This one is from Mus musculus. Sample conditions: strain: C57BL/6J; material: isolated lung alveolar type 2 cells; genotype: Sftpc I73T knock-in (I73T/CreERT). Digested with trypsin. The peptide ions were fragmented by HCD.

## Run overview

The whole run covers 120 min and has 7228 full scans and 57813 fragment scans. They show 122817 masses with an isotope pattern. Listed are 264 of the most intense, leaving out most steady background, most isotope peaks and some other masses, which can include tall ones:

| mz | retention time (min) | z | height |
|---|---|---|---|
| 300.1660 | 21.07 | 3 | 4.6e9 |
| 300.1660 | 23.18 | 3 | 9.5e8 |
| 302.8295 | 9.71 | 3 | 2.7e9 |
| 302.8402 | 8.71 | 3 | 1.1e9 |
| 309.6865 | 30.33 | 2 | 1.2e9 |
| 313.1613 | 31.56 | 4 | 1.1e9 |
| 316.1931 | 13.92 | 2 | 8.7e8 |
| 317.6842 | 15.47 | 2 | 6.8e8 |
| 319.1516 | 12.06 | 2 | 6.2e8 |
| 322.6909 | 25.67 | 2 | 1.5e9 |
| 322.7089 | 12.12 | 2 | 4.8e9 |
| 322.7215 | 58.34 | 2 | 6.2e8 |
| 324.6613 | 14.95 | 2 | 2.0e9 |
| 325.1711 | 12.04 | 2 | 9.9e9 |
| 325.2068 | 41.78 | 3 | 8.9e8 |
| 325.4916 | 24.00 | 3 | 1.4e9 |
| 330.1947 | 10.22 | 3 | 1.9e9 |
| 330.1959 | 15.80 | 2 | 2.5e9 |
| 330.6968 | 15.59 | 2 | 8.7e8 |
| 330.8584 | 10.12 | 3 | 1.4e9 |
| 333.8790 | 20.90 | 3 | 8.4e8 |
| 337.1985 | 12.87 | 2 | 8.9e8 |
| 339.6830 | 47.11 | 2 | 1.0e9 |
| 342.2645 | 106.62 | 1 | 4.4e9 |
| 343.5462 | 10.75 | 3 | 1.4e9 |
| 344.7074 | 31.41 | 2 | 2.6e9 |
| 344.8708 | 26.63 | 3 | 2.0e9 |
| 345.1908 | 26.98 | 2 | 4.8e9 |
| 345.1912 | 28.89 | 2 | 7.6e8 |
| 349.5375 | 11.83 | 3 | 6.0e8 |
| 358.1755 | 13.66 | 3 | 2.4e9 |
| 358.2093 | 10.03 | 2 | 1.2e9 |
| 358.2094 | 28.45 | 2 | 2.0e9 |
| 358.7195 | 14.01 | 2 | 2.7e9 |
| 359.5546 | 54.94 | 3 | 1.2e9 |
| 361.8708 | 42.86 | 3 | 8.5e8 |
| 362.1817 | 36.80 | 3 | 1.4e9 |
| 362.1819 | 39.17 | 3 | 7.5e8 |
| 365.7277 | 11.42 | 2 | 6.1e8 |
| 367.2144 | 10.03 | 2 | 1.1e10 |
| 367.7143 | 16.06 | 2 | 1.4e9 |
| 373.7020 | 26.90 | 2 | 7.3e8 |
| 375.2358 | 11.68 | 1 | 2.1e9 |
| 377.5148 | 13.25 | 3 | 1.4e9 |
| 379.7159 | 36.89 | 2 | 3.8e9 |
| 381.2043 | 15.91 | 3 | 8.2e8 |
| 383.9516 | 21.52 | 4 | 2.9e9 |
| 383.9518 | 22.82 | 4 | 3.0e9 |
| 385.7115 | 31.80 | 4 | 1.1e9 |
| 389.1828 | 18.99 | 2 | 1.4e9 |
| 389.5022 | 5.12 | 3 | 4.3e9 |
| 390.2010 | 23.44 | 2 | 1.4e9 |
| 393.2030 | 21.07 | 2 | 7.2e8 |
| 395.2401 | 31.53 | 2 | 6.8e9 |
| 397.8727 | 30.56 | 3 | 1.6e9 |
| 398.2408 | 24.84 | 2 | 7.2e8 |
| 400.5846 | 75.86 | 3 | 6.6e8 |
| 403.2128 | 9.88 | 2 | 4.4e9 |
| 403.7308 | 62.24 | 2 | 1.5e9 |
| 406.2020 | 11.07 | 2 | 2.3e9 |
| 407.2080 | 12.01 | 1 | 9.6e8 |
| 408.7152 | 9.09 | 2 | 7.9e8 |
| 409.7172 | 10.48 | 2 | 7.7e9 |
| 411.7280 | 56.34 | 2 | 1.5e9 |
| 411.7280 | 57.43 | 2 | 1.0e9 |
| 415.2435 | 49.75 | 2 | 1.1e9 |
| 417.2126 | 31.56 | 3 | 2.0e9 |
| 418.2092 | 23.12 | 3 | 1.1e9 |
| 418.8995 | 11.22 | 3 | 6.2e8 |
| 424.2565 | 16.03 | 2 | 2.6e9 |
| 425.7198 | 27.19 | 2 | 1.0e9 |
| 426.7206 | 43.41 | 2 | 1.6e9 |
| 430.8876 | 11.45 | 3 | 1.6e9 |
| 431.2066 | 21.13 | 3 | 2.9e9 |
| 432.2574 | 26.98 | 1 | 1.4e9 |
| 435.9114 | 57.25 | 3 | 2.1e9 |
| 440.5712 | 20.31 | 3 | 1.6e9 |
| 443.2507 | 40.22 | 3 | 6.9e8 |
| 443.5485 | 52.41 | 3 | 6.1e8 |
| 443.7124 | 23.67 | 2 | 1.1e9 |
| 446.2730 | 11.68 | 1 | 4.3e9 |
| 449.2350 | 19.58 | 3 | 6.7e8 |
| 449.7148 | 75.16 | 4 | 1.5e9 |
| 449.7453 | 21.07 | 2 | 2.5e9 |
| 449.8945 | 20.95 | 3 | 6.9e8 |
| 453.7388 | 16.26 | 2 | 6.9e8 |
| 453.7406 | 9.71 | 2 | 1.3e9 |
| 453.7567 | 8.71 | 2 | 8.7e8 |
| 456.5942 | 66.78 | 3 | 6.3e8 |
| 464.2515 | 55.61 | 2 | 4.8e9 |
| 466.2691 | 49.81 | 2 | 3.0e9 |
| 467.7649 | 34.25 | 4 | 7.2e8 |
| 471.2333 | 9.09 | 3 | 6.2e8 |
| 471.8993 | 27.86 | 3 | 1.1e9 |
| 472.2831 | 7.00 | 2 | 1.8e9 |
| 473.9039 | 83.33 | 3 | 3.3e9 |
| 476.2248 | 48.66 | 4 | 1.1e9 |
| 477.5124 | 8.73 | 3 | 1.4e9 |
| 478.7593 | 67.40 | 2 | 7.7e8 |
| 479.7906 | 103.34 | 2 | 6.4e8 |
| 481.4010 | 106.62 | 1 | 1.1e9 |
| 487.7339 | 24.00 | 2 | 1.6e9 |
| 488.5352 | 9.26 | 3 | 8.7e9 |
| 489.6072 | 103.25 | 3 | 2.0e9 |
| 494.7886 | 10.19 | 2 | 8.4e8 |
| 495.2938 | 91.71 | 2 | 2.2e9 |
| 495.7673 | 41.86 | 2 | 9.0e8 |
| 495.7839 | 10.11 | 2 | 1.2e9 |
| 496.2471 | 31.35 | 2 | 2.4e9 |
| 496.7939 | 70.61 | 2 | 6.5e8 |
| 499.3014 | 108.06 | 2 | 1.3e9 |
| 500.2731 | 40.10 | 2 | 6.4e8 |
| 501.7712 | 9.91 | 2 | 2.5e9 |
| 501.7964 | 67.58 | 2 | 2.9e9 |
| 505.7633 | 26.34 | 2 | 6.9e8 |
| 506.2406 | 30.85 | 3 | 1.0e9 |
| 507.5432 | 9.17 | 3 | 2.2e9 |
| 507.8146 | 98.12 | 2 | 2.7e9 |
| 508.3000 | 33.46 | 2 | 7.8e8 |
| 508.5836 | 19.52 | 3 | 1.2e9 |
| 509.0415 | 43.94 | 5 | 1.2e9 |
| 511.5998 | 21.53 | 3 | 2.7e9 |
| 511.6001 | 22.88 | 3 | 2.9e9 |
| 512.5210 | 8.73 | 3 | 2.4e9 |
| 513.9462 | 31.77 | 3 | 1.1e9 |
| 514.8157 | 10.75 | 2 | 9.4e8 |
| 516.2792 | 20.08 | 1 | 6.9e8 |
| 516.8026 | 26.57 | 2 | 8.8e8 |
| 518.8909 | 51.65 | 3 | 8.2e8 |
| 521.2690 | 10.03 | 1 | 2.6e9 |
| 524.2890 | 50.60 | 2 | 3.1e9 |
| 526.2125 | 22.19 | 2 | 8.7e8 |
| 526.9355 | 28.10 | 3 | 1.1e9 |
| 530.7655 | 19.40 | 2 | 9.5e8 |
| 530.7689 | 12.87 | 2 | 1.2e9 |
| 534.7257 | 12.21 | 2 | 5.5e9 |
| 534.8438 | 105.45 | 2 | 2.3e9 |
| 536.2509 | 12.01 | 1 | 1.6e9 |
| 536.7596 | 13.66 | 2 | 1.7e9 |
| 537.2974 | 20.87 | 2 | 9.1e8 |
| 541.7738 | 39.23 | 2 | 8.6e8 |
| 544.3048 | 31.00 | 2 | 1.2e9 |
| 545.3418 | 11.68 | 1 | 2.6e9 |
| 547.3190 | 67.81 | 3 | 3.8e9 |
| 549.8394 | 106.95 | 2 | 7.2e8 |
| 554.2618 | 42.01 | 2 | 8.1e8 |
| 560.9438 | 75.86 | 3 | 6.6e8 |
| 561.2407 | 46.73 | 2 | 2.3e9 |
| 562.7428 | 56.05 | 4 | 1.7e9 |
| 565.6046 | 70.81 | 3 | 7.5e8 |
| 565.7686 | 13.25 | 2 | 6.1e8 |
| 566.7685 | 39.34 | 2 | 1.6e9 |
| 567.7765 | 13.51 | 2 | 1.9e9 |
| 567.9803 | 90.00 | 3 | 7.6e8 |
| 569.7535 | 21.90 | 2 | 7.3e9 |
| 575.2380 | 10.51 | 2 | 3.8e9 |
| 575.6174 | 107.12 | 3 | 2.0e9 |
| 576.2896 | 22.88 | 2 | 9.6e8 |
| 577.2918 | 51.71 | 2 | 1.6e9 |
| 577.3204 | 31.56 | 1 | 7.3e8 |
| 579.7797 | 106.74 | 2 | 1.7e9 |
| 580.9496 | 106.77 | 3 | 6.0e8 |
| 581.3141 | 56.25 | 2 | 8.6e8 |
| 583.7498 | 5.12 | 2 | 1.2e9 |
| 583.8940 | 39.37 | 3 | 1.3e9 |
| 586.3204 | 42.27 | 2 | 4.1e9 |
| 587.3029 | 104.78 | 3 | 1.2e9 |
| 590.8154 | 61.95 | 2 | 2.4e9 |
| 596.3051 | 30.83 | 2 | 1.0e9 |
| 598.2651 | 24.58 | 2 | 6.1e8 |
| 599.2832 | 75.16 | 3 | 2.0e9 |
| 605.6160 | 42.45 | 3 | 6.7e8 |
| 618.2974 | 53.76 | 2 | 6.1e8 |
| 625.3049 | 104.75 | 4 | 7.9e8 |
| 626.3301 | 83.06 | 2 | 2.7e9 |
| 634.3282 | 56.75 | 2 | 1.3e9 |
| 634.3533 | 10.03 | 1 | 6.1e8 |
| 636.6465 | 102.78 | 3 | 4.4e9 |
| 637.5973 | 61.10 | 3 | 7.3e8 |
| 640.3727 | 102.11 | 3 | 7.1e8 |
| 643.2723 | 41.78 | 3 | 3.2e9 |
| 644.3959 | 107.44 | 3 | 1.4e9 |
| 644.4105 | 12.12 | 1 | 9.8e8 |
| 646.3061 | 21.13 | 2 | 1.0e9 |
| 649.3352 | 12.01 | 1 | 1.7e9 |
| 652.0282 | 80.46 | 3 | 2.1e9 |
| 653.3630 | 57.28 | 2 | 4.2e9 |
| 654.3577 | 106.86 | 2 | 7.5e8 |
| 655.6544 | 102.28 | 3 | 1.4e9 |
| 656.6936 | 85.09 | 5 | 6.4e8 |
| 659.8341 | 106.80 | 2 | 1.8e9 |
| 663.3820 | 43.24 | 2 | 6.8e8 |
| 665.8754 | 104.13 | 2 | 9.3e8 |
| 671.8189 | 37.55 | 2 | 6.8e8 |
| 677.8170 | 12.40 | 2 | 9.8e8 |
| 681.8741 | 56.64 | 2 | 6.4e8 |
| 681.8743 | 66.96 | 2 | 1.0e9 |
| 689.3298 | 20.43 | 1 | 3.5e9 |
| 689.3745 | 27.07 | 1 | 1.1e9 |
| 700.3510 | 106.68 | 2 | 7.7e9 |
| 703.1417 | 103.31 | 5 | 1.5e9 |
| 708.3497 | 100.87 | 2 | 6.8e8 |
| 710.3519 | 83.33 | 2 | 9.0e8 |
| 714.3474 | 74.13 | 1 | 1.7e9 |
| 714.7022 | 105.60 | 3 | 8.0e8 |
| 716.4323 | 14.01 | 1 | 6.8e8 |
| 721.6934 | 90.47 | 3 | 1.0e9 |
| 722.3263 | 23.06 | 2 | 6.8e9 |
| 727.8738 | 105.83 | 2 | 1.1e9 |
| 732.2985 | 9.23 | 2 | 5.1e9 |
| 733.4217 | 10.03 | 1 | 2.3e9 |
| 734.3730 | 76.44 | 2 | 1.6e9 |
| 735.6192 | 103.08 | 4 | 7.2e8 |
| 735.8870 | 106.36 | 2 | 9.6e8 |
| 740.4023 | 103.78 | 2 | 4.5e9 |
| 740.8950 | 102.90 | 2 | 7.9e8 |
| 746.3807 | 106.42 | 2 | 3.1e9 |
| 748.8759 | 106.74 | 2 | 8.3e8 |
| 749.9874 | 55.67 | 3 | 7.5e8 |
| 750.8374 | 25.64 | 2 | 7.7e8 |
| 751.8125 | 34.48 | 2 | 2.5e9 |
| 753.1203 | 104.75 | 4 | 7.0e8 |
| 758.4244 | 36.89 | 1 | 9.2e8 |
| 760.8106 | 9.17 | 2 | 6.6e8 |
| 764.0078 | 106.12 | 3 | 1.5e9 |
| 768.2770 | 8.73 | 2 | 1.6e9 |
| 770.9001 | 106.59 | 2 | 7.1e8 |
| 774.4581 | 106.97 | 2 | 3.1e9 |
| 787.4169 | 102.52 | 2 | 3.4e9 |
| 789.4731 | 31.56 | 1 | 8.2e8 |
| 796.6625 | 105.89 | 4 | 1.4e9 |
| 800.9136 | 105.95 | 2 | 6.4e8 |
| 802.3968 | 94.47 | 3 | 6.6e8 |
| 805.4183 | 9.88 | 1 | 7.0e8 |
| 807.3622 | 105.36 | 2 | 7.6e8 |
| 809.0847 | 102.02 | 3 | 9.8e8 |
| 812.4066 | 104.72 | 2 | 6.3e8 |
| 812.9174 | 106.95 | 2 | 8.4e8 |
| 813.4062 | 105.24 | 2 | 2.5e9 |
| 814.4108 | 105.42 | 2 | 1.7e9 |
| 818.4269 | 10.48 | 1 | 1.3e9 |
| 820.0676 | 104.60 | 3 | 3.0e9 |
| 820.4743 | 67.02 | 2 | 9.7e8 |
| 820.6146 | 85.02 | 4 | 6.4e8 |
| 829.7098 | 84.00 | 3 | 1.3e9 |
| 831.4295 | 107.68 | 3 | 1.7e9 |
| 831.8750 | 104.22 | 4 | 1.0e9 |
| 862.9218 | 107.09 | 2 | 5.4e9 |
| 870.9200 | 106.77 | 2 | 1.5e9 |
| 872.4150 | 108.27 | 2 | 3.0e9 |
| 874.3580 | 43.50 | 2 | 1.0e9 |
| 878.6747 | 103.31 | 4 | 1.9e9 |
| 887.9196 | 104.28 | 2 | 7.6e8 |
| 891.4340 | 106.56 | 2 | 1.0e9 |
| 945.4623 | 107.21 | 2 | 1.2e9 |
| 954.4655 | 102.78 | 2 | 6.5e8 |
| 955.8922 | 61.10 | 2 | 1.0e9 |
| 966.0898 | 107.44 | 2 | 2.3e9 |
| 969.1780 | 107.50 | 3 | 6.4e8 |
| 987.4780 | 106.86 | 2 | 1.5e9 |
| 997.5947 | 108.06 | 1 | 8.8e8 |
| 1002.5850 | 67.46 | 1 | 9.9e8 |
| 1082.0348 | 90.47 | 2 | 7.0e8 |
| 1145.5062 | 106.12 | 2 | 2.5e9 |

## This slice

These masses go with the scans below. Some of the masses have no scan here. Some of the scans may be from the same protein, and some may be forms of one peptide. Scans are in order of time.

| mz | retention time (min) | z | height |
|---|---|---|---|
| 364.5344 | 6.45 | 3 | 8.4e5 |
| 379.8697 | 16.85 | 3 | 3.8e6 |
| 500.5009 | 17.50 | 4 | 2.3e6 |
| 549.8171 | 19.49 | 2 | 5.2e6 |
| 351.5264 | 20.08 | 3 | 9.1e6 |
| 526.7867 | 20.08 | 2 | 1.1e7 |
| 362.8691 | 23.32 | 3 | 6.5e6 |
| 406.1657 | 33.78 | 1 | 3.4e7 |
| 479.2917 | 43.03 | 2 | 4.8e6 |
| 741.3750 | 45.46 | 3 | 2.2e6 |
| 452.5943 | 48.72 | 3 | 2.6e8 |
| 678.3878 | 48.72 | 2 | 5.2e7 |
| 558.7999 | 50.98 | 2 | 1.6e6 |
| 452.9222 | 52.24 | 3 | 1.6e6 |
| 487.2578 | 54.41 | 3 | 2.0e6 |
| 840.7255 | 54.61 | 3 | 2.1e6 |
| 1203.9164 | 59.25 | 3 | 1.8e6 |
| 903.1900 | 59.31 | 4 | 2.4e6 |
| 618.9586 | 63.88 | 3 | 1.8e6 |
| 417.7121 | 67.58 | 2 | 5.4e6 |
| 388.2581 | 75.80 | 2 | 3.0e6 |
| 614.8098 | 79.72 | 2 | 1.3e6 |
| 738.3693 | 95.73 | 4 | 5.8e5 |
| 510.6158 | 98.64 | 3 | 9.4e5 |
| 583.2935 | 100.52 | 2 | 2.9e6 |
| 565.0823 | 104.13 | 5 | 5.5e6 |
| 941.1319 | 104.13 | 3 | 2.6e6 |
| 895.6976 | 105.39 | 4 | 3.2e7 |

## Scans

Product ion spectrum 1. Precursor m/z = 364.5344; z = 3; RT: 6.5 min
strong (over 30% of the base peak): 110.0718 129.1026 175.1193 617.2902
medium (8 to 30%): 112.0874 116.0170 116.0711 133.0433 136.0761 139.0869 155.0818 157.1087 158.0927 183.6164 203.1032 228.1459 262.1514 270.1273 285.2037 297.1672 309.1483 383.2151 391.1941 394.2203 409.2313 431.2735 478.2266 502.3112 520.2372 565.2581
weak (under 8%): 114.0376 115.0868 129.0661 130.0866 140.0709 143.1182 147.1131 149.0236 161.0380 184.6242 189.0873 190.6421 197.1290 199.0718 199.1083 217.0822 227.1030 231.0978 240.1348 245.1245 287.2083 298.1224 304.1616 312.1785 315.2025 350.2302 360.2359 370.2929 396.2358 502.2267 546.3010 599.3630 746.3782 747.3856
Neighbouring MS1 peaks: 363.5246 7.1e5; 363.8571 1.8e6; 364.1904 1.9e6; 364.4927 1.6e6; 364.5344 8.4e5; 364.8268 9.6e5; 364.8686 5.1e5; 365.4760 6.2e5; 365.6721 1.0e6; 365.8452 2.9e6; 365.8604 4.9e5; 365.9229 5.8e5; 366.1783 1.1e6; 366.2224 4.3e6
Leading candidate: RKLESSESR (99%)
Protein: Prelamin-A/C (Lmna, P48678)
Explained peaks: 175.1193 y1 +R, 262.1514 y2 +S, 391.1941 y3 +E, 478.2266 y4 +S, 565.2581 y5 +S, 285.2037 b2 +RK, 157.1087 y1-H2O, 158.0927 y1-NH3, 245.1245 y2-NH3, 190.6421 b3-H2O++, 370.2929 a3, 112.0874 imm. R-NH3

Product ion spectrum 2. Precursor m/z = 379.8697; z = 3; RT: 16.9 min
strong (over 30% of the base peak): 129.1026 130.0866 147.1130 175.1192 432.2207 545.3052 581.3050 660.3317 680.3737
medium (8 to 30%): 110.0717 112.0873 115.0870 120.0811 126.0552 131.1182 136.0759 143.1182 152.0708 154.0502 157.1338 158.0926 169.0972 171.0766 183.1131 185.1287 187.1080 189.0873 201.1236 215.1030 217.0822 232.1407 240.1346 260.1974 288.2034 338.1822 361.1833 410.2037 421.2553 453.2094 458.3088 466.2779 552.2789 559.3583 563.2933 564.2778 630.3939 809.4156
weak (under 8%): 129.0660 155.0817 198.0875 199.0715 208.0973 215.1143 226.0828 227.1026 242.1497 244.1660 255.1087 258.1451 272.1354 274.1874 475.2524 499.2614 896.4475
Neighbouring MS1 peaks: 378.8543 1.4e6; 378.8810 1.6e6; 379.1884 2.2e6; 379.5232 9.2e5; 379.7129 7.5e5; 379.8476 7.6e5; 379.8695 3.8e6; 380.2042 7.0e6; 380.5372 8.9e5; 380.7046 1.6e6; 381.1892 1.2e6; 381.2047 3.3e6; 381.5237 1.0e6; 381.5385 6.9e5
Leading candidate: LQSEVDRYK (99%)
Protein: Cytoplasmic dynein 2 heavy chain 1 (Dync2h1, Q45VK7)
Explained peaks: 147.1130 y1 +K, 466.2779 y3 +RY, 581.3050 y4 +D, 680.3737 y5 +V, 809.4156 y6 +E, 896.4475 y7 +S, 242.1497 b2 +LQ, 129.1026 y1-H2O, 130.0866 y1-NH3, 563.2933 y4-H2O, 564.2778 y4-NH3, 112.0873 imm. R-NH3, 136.0759 imm. Y

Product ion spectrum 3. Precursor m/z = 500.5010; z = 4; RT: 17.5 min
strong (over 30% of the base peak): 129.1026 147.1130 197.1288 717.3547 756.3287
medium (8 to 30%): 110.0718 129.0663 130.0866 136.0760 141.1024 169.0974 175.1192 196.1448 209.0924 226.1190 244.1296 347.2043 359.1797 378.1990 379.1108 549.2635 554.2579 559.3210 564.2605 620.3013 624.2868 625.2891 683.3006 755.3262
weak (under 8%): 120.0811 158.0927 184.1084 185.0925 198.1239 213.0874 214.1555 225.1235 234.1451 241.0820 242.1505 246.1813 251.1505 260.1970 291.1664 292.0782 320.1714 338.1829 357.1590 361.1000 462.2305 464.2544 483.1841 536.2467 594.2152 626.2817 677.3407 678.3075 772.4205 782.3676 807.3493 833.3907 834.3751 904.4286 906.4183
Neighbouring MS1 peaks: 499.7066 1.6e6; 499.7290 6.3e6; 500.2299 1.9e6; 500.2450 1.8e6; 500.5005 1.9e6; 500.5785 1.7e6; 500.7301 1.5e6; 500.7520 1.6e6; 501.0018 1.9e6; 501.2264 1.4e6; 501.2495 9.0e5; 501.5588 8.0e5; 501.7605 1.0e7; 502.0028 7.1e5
Leading candidate: QIQESEHIKVENGESGSK (99%)
Protein: Myosin light chain kinase, smooth muscle (Mylk, Q6PDN3)
Explained peaks: 147.1130 y1 +K, 234.1451 y2 +S, 291.1664 y3 +G, 378.1990 y4 +S, 564.2605 y6 +GE, 678.3075 y7 +N, 807.3493 y8 +E, 906.4183 y9 +V, 242.1505 b2 +QI, 129.1026 y1-H2O, 130.0866 y1-NH3, 225.1235 b2-NH3, 834.3751 b7-H2O, 214.1555 a2, 483.1841 int ESEH, 110.0718 imm. H

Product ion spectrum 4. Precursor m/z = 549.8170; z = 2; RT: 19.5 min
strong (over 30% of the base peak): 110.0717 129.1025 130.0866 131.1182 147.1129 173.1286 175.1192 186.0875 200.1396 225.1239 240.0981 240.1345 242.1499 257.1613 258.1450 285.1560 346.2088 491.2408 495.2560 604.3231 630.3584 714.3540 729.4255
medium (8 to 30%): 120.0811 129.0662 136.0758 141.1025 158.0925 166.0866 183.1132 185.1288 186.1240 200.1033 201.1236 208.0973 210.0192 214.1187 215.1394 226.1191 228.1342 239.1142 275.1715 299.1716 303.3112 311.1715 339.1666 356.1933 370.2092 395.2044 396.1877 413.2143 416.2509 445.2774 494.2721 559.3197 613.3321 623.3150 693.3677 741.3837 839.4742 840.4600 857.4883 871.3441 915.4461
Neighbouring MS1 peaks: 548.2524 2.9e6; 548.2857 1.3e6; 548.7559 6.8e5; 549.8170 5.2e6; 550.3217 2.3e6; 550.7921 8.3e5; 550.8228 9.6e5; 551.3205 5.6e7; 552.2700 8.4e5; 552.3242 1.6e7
Leading candidate: IQQVANVAQK (99%)
Protein: Cytoplasmic dynein 2 heavy chain 1 (Dync2h1, Q45VK7)
Explained peaks: 147.1129 y1 +K, 275.1715 y2 +Q, 346.2088 y3 +A, 445.2774 y4 +V, 559.3197 y5 +N, 630.3584 y6 +A, 729.4255 y7 +V, 857.4883 y8 +Q, 242.1499 b2 +IQ, 370.2092 b3 +Q, 129.1025 y1-H2O, 130.0866 y1-NH3, 257.1613 y2-H2O, 258.1450 y2-NH3, 613.3321 y6-NH3, 840.4600 y8-NH3, 225.1239 b2-NH3, 285.1560 int VAN, 299.1716 int QVA, 356.1933 int QQV, 413.2143 int QVAN

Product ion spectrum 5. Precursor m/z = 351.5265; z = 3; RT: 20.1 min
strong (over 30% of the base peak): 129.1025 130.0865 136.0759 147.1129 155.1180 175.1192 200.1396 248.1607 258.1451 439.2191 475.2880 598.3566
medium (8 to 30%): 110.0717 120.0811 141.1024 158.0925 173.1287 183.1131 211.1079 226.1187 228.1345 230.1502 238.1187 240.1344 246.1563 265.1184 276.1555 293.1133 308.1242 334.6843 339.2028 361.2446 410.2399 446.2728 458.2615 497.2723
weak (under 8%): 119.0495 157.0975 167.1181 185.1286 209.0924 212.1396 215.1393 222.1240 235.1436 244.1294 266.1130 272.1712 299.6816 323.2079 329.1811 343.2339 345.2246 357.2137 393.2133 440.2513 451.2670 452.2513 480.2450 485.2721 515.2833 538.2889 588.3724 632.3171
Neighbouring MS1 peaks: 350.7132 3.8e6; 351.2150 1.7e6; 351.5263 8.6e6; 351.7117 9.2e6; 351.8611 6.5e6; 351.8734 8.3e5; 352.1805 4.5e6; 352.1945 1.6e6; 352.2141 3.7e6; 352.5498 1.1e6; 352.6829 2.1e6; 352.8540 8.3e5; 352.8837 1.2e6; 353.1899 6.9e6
Leading candidate: DKLGTVYEK (99%)
Protein: Heat shock 70 kDa protein 4L (Hspa4l, P48722)
Explained peaks: 147.1129 y1 +K, 276.1555 y2 +E, 439.2191 y3 +Y, 538.2889 y4 +V, 244.1294 b2 +DK, 357.2137 b3 +L, 515.2833 b5 +GT, 258.1451 b5++, 129.1025 y1-H2O, 130.0865 y1-NH3, 211.1079 y3-H2O++, 226.1187 b2-H2O, 339.2028 b3-H2O, 497.2723 b5-H2O, 136.0759 imm. Y

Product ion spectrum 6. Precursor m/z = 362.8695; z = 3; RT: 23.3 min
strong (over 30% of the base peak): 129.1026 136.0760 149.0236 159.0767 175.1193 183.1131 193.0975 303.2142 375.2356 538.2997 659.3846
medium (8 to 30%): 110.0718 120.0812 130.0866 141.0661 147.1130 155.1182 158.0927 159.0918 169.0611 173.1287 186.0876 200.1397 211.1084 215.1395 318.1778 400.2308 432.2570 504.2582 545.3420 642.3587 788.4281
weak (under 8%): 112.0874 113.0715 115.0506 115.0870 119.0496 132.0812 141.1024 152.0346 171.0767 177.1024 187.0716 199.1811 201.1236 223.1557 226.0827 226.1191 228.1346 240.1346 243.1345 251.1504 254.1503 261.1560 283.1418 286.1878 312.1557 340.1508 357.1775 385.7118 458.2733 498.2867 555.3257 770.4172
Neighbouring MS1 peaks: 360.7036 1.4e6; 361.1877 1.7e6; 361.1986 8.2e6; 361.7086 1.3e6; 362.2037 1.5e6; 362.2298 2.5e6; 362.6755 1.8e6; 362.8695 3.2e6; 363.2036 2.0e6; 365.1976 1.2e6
Leading candidate: ANLENLEKR (99%)
Protein: V-type proton ATPase subunit C 2 (Atp6v1c2, Q99L60)
Explained peaks: 175.1193 y1 +R, 303.2142 y2 +K, 432.2570 y3 +E, 545.3420 y4 +L, 659.3846 y5 +N, 788.4281 y6 +E, 186.0876 b2 +AN, 286.1878 y2-NH3, 642.3587 y5-NH3, 770.4172 y6-H2O, 385.7118 y6-H2O++, 169.0611 b2-NH3, 158.0927 a2, 357.1775 int NLE, 112.0874 imm. R-NH3

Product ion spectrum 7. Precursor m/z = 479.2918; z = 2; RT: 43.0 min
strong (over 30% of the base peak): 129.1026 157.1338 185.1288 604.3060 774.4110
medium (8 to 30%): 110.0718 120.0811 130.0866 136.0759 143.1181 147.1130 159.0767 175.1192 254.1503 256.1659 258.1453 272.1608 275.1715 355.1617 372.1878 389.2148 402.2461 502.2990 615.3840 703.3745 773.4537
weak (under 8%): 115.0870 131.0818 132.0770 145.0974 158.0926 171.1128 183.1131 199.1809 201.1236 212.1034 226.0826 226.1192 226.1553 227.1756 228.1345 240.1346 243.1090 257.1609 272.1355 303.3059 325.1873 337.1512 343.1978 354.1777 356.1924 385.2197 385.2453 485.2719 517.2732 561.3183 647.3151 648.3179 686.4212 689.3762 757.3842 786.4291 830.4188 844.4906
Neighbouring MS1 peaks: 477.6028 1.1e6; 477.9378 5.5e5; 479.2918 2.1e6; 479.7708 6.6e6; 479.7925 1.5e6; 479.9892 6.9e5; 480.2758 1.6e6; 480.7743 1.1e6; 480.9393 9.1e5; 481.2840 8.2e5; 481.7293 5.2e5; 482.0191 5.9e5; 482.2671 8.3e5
Leading candidate: LASALLNQK (99%)
Protein: Cytoplasmic dynein 2 heavy chain 1 (Dync2h1, Q45VK7)
Explained peaks: 147.1130 y1 +K, 275.1715 y2 +Q, 389.2148 y3 +N, 502.2990 y4 +L, 615.3840 y5 +L, 686.4212 y6 +A, 773.4537 y7 +S, 844.4906 y8 +A, 185.1288 b2 +LA, 272.1608 b3 +S, 343.1978 b4 +A, 129.1026 y1-H2O, 130.0866 y1-NH3, 257.1609 y2-H2O, 258.1453 y2-NH3, 372.1878 y3-NH3, 485.2719 y4-NH3, 254.1503 b3-H2O, 325.1873 b4-H2O, 157.1338 a2, 131.0818 int AS-CO, 159.0767 int AS, 199.1809 int LL-CO, 227.1756 int LL, 228.1345 int LN, 243.1090 int NQ, 356.1924 int LNQ, 385.2453 int SALL
Further peaks fit a co-eluting peptide: ALAVSDLNR [z=2] - 175.1192 y1, 256.1659 b3, 402.2461 y3, 517.2732 y4, 604.3060 y5, 703.3745 y6, 774.4110 y7

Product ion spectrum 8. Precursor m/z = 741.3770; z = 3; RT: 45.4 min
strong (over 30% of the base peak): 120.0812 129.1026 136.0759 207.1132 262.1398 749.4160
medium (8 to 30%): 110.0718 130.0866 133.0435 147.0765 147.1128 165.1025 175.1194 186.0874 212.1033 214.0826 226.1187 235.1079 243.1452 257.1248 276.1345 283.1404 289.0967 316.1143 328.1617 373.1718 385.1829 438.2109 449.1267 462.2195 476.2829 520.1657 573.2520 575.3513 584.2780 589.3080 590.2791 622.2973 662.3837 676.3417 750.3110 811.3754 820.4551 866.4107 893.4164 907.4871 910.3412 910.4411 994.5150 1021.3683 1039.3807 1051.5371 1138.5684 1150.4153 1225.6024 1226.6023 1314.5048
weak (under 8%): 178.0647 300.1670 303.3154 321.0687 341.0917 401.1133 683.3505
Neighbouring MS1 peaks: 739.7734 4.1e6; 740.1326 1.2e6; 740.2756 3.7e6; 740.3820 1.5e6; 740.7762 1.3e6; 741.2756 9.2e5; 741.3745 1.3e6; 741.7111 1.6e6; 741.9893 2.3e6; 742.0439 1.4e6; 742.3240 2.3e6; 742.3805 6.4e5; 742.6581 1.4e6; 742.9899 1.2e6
Leading candidate: AAGGAGAQVGGSISSGSSASSVTVTR (99%)
Protein: Prelamin-A/C (Lmna, P48678)
Explained peaks: 175.1194 y1 +R, 476.2829 y4 +TVT, 575.3513 y5 +V, 662.3837 y6 +S, 749.4160 y7 +S, 820.4551 y8 +A, 907.4871 y9 +S, 994.5150 y10 +S, 1051.5371 y11 +G, 1138.5684 y12 +S, 1225.6024 y13 +S, 257.1248 b4, 328.1617 b5 +A, 385.1829 b6 +G, 584.2780 b8 +AQ, 683.3505 b9 +V, 438.2109 b7-H2O, 866.4107 b12-H2O, 300.1670 a5, 186.0874 int AGG, 1226.6023 y13 M+1

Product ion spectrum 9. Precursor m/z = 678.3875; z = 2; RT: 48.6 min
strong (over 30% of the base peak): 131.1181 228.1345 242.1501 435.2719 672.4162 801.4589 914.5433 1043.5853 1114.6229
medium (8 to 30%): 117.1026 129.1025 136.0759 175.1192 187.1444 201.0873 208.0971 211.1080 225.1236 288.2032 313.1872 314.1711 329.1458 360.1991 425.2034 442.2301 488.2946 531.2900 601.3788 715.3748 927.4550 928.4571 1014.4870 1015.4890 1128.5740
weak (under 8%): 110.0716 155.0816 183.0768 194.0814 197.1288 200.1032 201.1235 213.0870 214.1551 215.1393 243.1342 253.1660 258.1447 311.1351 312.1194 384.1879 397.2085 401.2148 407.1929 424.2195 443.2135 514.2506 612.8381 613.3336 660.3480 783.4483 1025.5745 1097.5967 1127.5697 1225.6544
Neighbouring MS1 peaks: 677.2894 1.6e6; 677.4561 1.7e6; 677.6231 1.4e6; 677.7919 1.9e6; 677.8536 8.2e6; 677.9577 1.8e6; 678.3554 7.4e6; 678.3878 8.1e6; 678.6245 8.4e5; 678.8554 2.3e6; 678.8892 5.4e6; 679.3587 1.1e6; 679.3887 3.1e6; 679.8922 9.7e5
Leading candidate: LQAEIEALKGQR (99%)
Protein: Keratin, type II cytoskeletal 8 (Krt8, P11679) (or a close relative)
Explained peaks: 175.1192 y1 +R, 360.1991 y3 +GQ, 488.2946 y4 +K, 601.3788 y5 +L, 672.4162 y6 +A, 801.4589 y7 +E, 914.5433 y8 +I, 1043.5853 y9 +E, 1114.6229 y10 +A, 242.1501 b2 +LQ, 313.1872 b3 +A, 442.2301 b4 +E, 783.4483 y7-H2O, 1025.5745 y9-H2O, 1097.5967 y10-NH3, 1225.6544 y11-NH3, 612.8381 y11-H2O++, 613.3336 y11-NH3++, 225.1236 b2-NH3, 424.2195 b4-H2O, 425.2034 b4-NH3, 214.1551 a2, 183.0768 int AE-H2O, 200.1032 int QA, 201.0873 int AE, 215.1393 int EI-CO, 243.1342 int EI, 311.1351 int QAE-H2O, 314.1711 int AEI, 329.1458 int QAE, 443.2135 int AEIE
Further peaks fit a co-eluting peptide: VQISPDSGGLPER [z=2] - 228.1345 b2, 401.2148 y3, 715.3748 y7, 927.4550 y9, 1014.4870 y10, 1127.5697 y11

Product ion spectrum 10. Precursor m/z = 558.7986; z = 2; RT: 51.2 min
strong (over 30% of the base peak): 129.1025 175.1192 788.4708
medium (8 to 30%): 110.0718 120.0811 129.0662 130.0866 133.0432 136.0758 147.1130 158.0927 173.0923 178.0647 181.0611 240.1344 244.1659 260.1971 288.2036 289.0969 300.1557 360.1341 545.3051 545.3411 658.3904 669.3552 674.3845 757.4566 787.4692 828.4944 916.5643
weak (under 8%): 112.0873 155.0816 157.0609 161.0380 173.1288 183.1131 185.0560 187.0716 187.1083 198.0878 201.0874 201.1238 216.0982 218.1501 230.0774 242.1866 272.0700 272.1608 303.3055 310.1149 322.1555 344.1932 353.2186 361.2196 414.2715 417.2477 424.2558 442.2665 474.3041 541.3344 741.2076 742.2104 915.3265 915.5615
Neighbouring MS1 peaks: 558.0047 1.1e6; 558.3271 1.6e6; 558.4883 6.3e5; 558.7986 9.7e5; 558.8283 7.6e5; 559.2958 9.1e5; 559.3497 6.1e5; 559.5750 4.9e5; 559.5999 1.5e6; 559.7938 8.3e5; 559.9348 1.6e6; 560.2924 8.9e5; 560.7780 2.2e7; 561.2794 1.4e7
Leading candidate: C(cam)QAVIQELR (99%)
Protein: Cx9C motif-containing protein 4 (Cmc4, Q61908)
Explained peaks: 175.1192 y1 +R, 288.2036 y2 +L, 417.2477 y3 +E, 545.3051 y4 +Q, 658.3904 y5 +I, 757.4566 y6 +V, 828.4944 y7 +A, 289.0969 b2 +C(cam)Q, 360.1341 b3 +A, 158.0927 y1-NH3, 272.0700 b2-NH3, 133.0432 a1, 112.0873 imm. R-NH3

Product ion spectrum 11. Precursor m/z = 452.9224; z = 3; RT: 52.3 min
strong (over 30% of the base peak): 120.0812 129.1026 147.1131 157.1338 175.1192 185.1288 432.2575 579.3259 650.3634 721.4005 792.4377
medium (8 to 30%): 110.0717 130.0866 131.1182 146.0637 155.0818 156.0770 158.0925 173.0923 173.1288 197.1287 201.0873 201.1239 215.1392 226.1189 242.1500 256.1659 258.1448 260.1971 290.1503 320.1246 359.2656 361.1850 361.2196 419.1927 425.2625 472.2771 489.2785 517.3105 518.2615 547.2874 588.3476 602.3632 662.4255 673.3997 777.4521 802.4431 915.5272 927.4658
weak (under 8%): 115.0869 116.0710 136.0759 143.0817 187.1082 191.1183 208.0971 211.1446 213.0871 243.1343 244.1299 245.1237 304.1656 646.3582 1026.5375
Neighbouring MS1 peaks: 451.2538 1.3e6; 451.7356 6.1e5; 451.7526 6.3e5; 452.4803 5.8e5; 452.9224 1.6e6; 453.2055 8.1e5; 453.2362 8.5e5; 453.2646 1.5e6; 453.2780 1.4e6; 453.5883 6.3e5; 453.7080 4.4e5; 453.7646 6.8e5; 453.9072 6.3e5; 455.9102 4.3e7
Compared with scan 9, this peptide measures about 0.98 Da heavier. Recurring here: that scan's b2 and y1. Shifted by that mass: scan 9's y3 to 361.1850, y4 to 489.2785, y5 to 602.3632, y6 to 673.3997, y7 to 802.4431.
Leading candidate: LQAEIEALKGQ(deam)R (90%)
Protein: Keratin, type II cytoskeletal 8 (Krt8, P11679) (or a close relative)
Explained peaks: 175.1192 y1 +R, 304.1656 y2 +Q(deam), 361.1850 y3 +G, 489.2785 y4 +K, 602.3632 y5 +L, 673.3997 y6 +A, 802.4431 y7 +E, 915.5272 y8 +I, 242.1500 b2 +LQ, 158.0925 y1-NH3

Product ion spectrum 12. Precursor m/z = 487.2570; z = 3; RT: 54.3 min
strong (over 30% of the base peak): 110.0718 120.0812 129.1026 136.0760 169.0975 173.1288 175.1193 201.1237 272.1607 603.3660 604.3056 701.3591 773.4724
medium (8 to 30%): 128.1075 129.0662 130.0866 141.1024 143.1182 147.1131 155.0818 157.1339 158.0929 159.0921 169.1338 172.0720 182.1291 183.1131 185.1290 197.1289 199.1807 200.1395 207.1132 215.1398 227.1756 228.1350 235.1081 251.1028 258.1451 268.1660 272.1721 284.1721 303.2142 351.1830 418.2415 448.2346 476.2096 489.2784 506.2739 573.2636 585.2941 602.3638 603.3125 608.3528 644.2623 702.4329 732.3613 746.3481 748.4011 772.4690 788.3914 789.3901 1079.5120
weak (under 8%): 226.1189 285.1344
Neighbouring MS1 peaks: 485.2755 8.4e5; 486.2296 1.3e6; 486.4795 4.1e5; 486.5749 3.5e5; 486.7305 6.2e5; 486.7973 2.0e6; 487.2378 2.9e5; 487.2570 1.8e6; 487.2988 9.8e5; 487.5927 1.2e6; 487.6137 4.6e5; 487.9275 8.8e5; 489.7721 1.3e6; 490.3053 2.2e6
Leading candidate: VPAIGSFSPGEDRK (99%)
Protein: Myosin light chain kinase, smooth muscle (Mylk, Q6PDN3)
Explained peaks: 147.1131 y1 +K, 303.2142 y2 +R, 418.2415 y3 +D, 604.3056 y5 +GE, 701.3591 y6 +P, 351.1830 y6++, 788.3914 y7 +S, 1079.5120 y10 +GSF, 197.1289 b2 +VP, 268.1660 b3 +A, 129.1026 y1-H2O, 130.0866 y1-NH3, 169.1338 a2, 258.1451 int IGS, 120.0812 imm. F
Further peaks fit a co-eluting peptide: TVAVIGGISR [z=2] - 175.1193 y1, 201.1237 b2, 272.1607 b3, 489.2784 y5, 602.3638 y6, 772.4690 y8

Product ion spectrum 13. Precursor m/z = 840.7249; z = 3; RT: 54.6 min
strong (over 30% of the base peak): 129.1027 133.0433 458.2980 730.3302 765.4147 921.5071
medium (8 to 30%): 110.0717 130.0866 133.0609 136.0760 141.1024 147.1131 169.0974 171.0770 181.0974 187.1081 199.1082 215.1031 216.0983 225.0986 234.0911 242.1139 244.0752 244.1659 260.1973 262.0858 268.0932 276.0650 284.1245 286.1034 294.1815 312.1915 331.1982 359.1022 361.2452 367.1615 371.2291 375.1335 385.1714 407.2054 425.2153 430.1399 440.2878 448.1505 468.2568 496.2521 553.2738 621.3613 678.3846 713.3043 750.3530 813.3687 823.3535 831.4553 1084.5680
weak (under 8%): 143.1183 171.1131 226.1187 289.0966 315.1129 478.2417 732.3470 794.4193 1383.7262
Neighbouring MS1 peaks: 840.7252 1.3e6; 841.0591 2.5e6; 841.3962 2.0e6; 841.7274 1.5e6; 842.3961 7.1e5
Leading candidate: VDC(cam)TANTNTC(cam)NK(cam)YGVSGYPTLK (70%)
Protein: Protein disulfide-isomerase A3 (Pdia3, P27773), if the peptide is right
Explained peaks: 147.1131 y1 +K, 260.1973 y2 +L, 361.2452 y3 +T, 458.2980 y4 +P, 621.3613 y5 +Y, 678.3846 y6 +G, 765.4147 y7 +S, 921.5071 y9 +GV, 1084.5680 y10 +Y, 1383.7262 y12 +NK(cam), 215.1031 b2 +VD, 375.1335 b3 +C(cam), 129.1027 y1-H2O, 130.0866 y1-NH3, 440.2878 y4-H2O, 187.1081 a2, 294.1815 int PTL-H2O, 312.1915 int PTL, 448.1505 int DC(cam)TA, 133.0433 imm. C(cam), 136.0760 imm. Y

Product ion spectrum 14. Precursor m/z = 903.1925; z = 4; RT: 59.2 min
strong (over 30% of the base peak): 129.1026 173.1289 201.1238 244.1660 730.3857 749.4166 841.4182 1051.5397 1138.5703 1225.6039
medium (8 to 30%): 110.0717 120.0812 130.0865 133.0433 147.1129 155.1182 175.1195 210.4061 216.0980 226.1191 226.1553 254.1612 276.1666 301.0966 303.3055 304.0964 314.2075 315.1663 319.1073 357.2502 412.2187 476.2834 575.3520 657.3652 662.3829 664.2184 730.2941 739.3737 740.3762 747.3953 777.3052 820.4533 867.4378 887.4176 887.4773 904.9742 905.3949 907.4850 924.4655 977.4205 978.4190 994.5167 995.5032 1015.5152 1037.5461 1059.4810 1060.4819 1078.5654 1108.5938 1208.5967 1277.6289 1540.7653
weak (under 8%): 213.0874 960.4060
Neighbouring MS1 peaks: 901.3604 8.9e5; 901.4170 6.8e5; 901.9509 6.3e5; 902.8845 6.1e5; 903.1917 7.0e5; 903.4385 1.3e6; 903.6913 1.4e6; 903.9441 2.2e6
Against scan 8, the neutral mass is about 1387.63 Da heavier. The peaks in common include that scan's y6, y7, y8, y9, y10, y11, y12 and y13.
Leading candidate: TVLC(cam)GTC(cam)GQPADKAAGGAGAQVGGSISSGSSASSVTVTR (90%)
Protein: Prelamin-A/C (Lmna, P48678)
Explained peaks: 175.1195 y1 +R, 276.1666 y2 +T, 476.2834 y4 +TV, 575.3520 y5 +V, 662.3829 y6 +S, 749.4166 y7 +S, 820.4533 y8 +A, 907.4850 y9 +S, 994.5167 y10 +S, 1051.5397 y11 +G, 1138.5703 y12 +S, 1225.6039 y13 +S, 201.1238 b2 +TV, 314.2075 b3 +L, 977.4205 b9, 173.1289 a2, 301.0966 int C(cam)GT-H2O, 315.1663 int ADK, 319.1073 int C(cam)GT, 412.2187 int PADK, 133.0433 imm. C(cam), 978.4190 b9 M+1

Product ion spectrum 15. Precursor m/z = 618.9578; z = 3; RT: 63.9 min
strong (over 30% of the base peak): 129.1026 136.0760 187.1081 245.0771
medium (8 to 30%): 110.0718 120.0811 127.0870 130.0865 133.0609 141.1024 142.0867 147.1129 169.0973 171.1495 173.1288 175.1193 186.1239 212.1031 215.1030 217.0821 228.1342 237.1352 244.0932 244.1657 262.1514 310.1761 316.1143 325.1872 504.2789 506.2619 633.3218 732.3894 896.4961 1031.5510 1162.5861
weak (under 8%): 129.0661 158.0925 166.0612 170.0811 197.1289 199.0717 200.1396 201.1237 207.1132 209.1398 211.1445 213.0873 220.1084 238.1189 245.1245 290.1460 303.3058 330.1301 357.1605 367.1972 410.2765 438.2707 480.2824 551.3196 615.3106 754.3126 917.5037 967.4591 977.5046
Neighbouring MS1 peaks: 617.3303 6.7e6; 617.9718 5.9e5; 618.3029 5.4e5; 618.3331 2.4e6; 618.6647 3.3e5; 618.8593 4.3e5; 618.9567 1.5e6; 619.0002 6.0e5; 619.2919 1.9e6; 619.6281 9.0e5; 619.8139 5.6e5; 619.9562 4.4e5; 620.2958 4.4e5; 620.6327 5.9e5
Leading candidate: DVDEAYMNK(cam)VELESR (90%)
Protein: Keratin, type II cytoskeletal 8 (Krt8, P11679) (or a close relative)
Explained peaks: 175.1193 y1 +R, 262.1514 y2 +S, 504.2789 y4 +LE, 633.3218 y5 +E, 732.3894 y6 +V, 917.5037 y7 +K(cam), 1031.5510 y8 +N, 1162.5861 y9 +M, 215.1030 b2 +DV, 330.1301 b3 +D, 158.0925 y1-NH3, 245.1245 y2-NH3, 615.3106 y5-H2O, 187.1081 a2, 316.1143 int DEA, 136.0760 imm. Y

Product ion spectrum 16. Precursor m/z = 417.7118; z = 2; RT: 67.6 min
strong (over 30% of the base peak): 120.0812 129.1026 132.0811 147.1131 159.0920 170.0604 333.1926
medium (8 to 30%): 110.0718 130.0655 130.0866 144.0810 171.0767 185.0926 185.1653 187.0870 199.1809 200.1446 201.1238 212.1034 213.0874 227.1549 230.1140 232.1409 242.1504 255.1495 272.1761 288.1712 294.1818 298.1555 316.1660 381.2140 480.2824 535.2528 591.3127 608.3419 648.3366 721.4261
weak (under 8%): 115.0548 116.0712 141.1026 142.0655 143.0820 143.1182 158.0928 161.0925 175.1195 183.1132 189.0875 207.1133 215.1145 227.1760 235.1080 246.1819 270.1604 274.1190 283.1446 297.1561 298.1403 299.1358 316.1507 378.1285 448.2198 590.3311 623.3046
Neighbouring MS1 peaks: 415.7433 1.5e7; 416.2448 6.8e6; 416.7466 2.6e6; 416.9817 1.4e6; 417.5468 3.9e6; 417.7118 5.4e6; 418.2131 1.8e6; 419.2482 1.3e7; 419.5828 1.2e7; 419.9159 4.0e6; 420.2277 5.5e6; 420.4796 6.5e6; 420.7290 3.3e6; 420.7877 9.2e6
Leading candidate: WSVETGR (99%)
Protein: U3 small nucleolar RNA-interacting protein 2 (Rrp9, Q91WM3)
Explained peaks: 175.1195 y1 +R, 232.1409 y2 +G, 333.1926 y3 +T, 648.3366 y6 +SVE, 274.1190 b2 +WS, 158.0928 y1-NH3, 215.1145 y2-NH3, 316.1660 y3-NH3, 298.1403 int SVE-H2O, 316.1507 int SVE, 159.0920 imm. W

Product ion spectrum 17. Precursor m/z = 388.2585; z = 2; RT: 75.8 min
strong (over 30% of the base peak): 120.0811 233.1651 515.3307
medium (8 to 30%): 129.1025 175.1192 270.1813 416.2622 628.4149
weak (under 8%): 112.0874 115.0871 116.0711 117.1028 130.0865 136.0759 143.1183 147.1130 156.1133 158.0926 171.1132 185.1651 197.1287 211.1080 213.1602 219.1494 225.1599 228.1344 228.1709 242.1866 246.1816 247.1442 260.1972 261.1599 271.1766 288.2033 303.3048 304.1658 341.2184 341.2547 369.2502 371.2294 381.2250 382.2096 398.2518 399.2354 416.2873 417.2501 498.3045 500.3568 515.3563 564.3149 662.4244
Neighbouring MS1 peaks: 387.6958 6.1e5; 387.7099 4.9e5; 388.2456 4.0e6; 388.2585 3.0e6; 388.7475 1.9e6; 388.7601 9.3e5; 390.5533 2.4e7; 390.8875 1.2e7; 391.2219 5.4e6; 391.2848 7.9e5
Leading candidate: IFVGLVK (99%)
Protein: Cytoplasmic dynein 2 heavy chain 1 (Dync2h1, Q45VK7)
Explained peaks: 147.1130 y1 +K, 246.1816 y2 +V, 416.2873 y4 +GL, 515.3563 y5 +V, 662.4244 y6 +F, 261.1599 b2 +IF, 417.2501 b4 +VG, 129.1025 y1-H2O, 130.0865 y1-NH3, 228.1709 y2-H2O, 341.2547 y3-H2O, 399.2354 b4-H2O, 233.1651 a2, 143.1183 int GL-CO, 171.1132 int GL, 185.1651 int LV-CO, 213.1602 int LV, 219.1494 int FV-CO, 247.1442 int FV, 270.1813 int VGL, 304.1658 int FVG, 369.2502 int VGLV, 120.0811 imm. F

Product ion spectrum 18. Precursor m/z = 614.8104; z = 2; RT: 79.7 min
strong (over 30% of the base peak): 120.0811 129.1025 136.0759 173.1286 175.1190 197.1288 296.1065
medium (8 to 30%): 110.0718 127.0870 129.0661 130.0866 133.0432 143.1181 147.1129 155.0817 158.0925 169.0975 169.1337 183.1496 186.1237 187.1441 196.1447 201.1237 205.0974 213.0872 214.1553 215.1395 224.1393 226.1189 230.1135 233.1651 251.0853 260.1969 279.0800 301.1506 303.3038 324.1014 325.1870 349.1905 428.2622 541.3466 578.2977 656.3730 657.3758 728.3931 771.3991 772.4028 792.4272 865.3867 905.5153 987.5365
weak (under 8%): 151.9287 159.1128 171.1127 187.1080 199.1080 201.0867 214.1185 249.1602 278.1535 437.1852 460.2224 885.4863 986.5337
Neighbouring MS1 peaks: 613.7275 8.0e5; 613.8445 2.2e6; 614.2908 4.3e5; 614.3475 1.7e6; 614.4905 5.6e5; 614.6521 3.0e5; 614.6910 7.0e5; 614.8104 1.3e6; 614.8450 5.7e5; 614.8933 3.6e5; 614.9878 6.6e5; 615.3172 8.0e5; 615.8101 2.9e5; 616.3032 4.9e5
Leading candidate: C(cam)YLTLTQAMK (99%)
Protein: Cytoplasmic dynein 2 heavy chain 1 (Dync2h1, Q45VK7)
Explained peaks: 147.1129 y1 +K, 278.1535 y2 +M, 349.1905 y3 +A, 578.2977 y5 +TQ, 792.4272 y7 +TL, 905.5153 y8 +L, 324.1014 b2 +C(cam)Y, 437.1852 b3 +L, 129.1025 y1-H2O, 130.0866 y1-NH3, 460.2224 y4-NH3, 133.0432 a1, 296.1065 a2, 301.1506 int TQA, 136.0759 imm. Y

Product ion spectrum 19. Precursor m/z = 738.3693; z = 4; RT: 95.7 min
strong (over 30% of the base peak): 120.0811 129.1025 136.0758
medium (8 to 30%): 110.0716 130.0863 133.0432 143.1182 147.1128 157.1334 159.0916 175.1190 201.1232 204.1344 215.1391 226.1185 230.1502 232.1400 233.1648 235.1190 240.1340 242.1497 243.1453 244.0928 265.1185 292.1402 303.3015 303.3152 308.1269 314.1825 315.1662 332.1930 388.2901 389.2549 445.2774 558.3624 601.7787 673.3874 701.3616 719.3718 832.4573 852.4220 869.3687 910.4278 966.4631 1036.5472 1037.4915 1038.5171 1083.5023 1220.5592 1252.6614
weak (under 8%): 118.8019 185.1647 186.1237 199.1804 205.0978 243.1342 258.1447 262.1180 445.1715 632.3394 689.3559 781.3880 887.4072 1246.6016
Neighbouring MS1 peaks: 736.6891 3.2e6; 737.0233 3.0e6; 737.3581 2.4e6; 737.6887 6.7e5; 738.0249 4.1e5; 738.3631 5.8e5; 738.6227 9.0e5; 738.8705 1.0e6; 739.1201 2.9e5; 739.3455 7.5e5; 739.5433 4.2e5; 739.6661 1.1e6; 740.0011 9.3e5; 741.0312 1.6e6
Leading candidate: KFIQDSIFGLC(cam)PHM(ox)TEDNKDLIQGK (90%)
Protein: Protein disulfide-isomerase A3 (Pdia3, P27773)
Explained peaks: 147.1128 y1 +K, 204.1344 y2 +G, 332.1930 y3 +Q, 445.2774 y4 +I, 558.3624 y5 +L, 673.3874 y6 +D, 389.2549 b3 +KFI, 632.3394 b5 +QD, 719.3718 b6 +S, 832.4573 b7 +I, 1036.5472 b9 +FG, 129.1025 y1-H2O, 130.0863 y1-NH3, 314.1825 y3-H2O, 315.1662 y3-NH3, 186.1237 b3-H2O++, 701.3616 b6-H2O, 110.0716 imm. H, 120.0811 imm. F, 133.0432 imm. C(cam)

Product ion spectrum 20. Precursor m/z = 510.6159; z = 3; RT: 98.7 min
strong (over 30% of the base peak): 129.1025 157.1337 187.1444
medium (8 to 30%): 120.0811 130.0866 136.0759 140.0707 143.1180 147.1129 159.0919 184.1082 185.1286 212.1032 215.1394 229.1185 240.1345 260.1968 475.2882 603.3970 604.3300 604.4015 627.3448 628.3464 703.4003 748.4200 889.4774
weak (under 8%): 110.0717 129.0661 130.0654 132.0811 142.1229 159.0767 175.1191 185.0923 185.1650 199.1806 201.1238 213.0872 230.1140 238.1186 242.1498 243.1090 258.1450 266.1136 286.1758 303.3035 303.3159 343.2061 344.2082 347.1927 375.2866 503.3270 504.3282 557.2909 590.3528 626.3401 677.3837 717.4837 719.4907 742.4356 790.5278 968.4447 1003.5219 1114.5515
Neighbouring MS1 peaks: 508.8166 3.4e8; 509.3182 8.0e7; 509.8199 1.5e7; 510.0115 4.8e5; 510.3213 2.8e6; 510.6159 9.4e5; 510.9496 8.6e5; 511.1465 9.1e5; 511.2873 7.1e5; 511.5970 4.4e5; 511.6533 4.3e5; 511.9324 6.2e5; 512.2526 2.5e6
Leading candidate: TLAIQNWVEKAEK (99%)
Protein: Cytoplasmic dynein 2 heavy chain 1 (Dync2h1, Q45VK7)
Explained peaks: 147.1129 y1 +K, 347.1927 y3 +AE, 475.2882 y4 +K, 604.3300 y5 +E, 703.4003 y6 +V, 889.4774 y7 +W, 1003.5219 y8 +N, 215.1394 b2 +TL, 286.1758 b3 +A, 129.1025 y1-H2O, 130.0866 y1-NH3, 258.1450 y2-H2O, 1114.5515 y9-NH3, 557.2909 y9-H2O++, 187.1444 a2, 159.0919 imm. W

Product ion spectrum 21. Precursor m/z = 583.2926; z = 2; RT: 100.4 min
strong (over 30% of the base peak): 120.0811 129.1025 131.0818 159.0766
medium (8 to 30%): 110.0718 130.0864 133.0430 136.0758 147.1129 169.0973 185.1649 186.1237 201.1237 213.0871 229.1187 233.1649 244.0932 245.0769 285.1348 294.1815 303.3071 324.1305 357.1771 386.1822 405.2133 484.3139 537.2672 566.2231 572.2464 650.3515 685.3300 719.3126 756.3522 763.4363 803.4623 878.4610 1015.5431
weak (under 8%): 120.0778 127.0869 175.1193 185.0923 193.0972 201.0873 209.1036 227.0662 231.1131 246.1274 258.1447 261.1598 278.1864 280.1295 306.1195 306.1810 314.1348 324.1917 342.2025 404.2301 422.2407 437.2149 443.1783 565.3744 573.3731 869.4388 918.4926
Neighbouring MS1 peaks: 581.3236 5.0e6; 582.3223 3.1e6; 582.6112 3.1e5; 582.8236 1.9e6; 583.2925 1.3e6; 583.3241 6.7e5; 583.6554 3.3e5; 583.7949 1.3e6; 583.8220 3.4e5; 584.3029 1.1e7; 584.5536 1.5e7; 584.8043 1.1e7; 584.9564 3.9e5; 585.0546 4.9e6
Leading candidate: SAEDLLDQFK (99%)
Protein: Cytoplasmic dynein 2 heavy chain 1 (Dync2h1, Q45VK7)
Explained peaks: 147.1129 y1 +K, 294.1815 y2 +F, 422.2407 y3 +Q, 537.2672 y4 +D, 650.3515 y5 +L, 763.4363 y6 +L, 878.4610 y7 +D, 159.0766 b2 +SA, 129.1025 y1-H2O, 130.0864 y1-NH3, 404.2301 y3-H2O, 405.2133 y3-NH3, 131.0818 a2, 342.2025 int DLL, 357.1771 int LDQ, 120.0811 imm. F

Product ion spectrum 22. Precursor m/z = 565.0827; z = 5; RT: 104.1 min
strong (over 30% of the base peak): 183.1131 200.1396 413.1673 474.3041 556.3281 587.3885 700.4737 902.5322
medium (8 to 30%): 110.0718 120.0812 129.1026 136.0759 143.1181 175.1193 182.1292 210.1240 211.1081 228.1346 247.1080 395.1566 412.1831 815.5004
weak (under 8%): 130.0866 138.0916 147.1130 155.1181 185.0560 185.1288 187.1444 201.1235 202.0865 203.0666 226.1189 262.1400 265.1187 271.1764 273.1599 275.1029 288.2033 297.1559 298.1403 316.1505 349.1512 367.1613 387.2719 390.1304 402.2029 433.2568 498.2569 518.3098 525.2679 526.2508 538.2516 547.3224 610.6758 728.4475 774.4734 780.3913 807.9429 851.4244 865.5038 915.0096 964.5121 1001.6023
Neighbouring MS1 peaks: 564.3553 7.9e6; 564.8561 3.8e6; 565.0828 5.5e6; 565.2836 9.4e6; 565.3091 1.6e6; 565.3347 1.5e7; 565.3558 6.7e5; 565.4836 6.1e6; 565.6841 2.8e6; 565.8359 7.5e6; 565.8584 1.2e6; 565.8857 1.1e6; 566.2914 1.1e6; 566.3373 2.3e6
Leading candidate: EYDDNGEGITIFRPLHLANKFEDK (90%)
Protein: Protein disulfide-isomerase A3 (Pdia3, P27773)
Explained peaks: 147.1130 y1 +K, 262.1400 y2 +D, 538.2516 y4 +FE, 780.3913 y6 +NK, 851.4244 y7 +A, 964.5121 y8 +L, 807.9429 y13++, 915.0096 y15++ +TI, 129.1026 y1-H2O, 130.0866 y1-NH3, 275.1029 b2-H2O, 390.1304 b3-H2O, 265.1187 a2, 110.0718 imm. H, 120.0812 imm. F, 136.0759 imm. Y
Further peaks fit a co-eluting peptide: QVSDLISVLR [z=2] - 175.1193 y1, 228.1346 b2, 288.2033 y2, 387.2719 y3, 474.3041 y4, 587.3885 y5, 700.4737 y6, 815.5004 y7, 902.5322 y8, 1001.6023 y9

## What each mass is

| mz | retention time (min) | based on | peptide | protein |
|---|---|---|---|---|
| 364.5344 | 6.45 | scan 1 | RKLESSESR | Lmna |
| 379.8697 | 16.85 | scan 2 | LQSEVDRYK | Dync2h1 |
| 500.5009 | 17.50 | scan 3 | QIQESEHIKVENGESGSK | Mylk |
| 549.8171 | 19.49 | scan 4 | IQQVANVAQK | Dync2h1 |
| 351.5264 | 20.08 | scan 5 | DKLGTVYEK | Hspa4l |
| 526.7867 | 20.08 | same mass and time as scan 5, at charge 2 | DKLGTVYEK | Hspa4l |
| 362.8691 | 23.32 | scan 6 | ANLENLEKR | Atp6v1c2 |
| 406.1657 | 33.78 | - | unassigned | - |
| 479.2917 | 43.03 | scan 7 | LASALLNQK | Dync2h1 |
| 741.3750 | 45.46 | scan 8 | AAGGAGAQVGGSISSGSSASSVTVTR | Lmna |
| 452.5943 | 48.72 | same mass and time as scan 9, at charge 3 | LQAEIEALKGQR | Krt8 (or a close relative) |
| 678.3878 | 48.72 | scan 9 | LQAEIEALKGQR | Krt8 (or a close relative) |
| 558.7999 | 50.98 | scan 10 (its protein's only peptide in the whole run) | C(cam)QAVIQELR | Cmc4 (rests on one peptide) |
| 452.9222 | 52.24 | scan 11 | LQAEIEALKGQ(deam)R | Krt8 (or a close relative) |
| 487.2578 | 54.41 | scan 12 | VPAIGSFSPGEDRK | Mylk |
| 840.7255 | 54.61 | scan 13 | VDC(cam)TANTNTC(cam)NK(cam)YGVSGYPTLK (uncertain) | Pdia3, if the peptide is right |
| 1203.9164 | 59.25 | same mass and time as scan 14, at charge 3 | TVLC(cam)GTC(cam)GQPADKAAGGAGAQVGGSISSGSSASSVTVTR | Lmna |
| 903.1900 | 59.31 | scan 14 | TVLC(cam)GTC(cam)GQPADKAAGGAGAQVGGSISSGSSASSVTVTR | Lmna |
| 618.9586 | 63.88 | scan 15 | DVDEAYMNK(cam)VELESR | Krt8 (or a close relative) |
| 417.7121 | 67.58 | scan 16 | WSVETGR | Rrp9 |
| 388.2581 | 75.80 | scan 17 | IFVGLVK | Dync2h1 |
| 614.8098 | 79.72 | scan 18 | C(cam)YLTLTQAMK | Dync2h1 |
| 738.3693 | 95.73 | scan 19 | KFIQDSIFGLC(cam)PHM(ox)TEDNKDLIQGK | Pdia3 |
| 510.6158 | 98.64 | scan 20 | TLAIQNWVEKAEK | Dync2h1 |
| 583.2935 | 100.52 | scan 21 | SAEDLLDQFK | Dync2h1 |
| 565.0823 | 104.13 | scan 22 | EYDDNGEGITIFRPLHLANKFEDK | Pdia3 |
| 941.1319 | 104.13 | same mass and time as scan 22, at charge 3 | EYDDNGEGITIFRPLHLANKFEDK | Pdia3 |
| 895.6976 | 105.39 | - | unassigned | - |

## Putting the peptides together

- Scans 1, 8 and 14: 3 peptides of Prelamin-A/C (Lmna, P48678). These scans cover residues 419-427 and 587-625 of its 665 residues.
- Scans 2, 4, 7, 17, 18, 20 and 21: 7 peptides of Cytoplasmic dynein 2 heavy chain 1 (Dync2h1, Q45VK7). These scans cover residues 519-528, 600-609, 1183-1191, 1671-1680, 1727-1733, 4113-4121 and 4147-4159 of its 4306 residues.
- Scans 3 and 12: 2 peptides of Myosin light chain kinase, smooth muscle (Mylk, Q6PDN3). These scans cover residues 348-361 and 1299-1316 of its 1941 residues.
- Scans 9, 11 and 15: 2 peptides of Keratin, type II cytoskeletal 8 (Krt8, P11679). These scans cover residues 205-219 and 323-334 of its 490 residues.
- Scans 19 and 22: 2 peptides of Protein disulfide-isomerase A3 (Pdia3, P27773). These scans cover residues 195-218 and 234-258 of its 505 residues. Scan 13 may belong here too.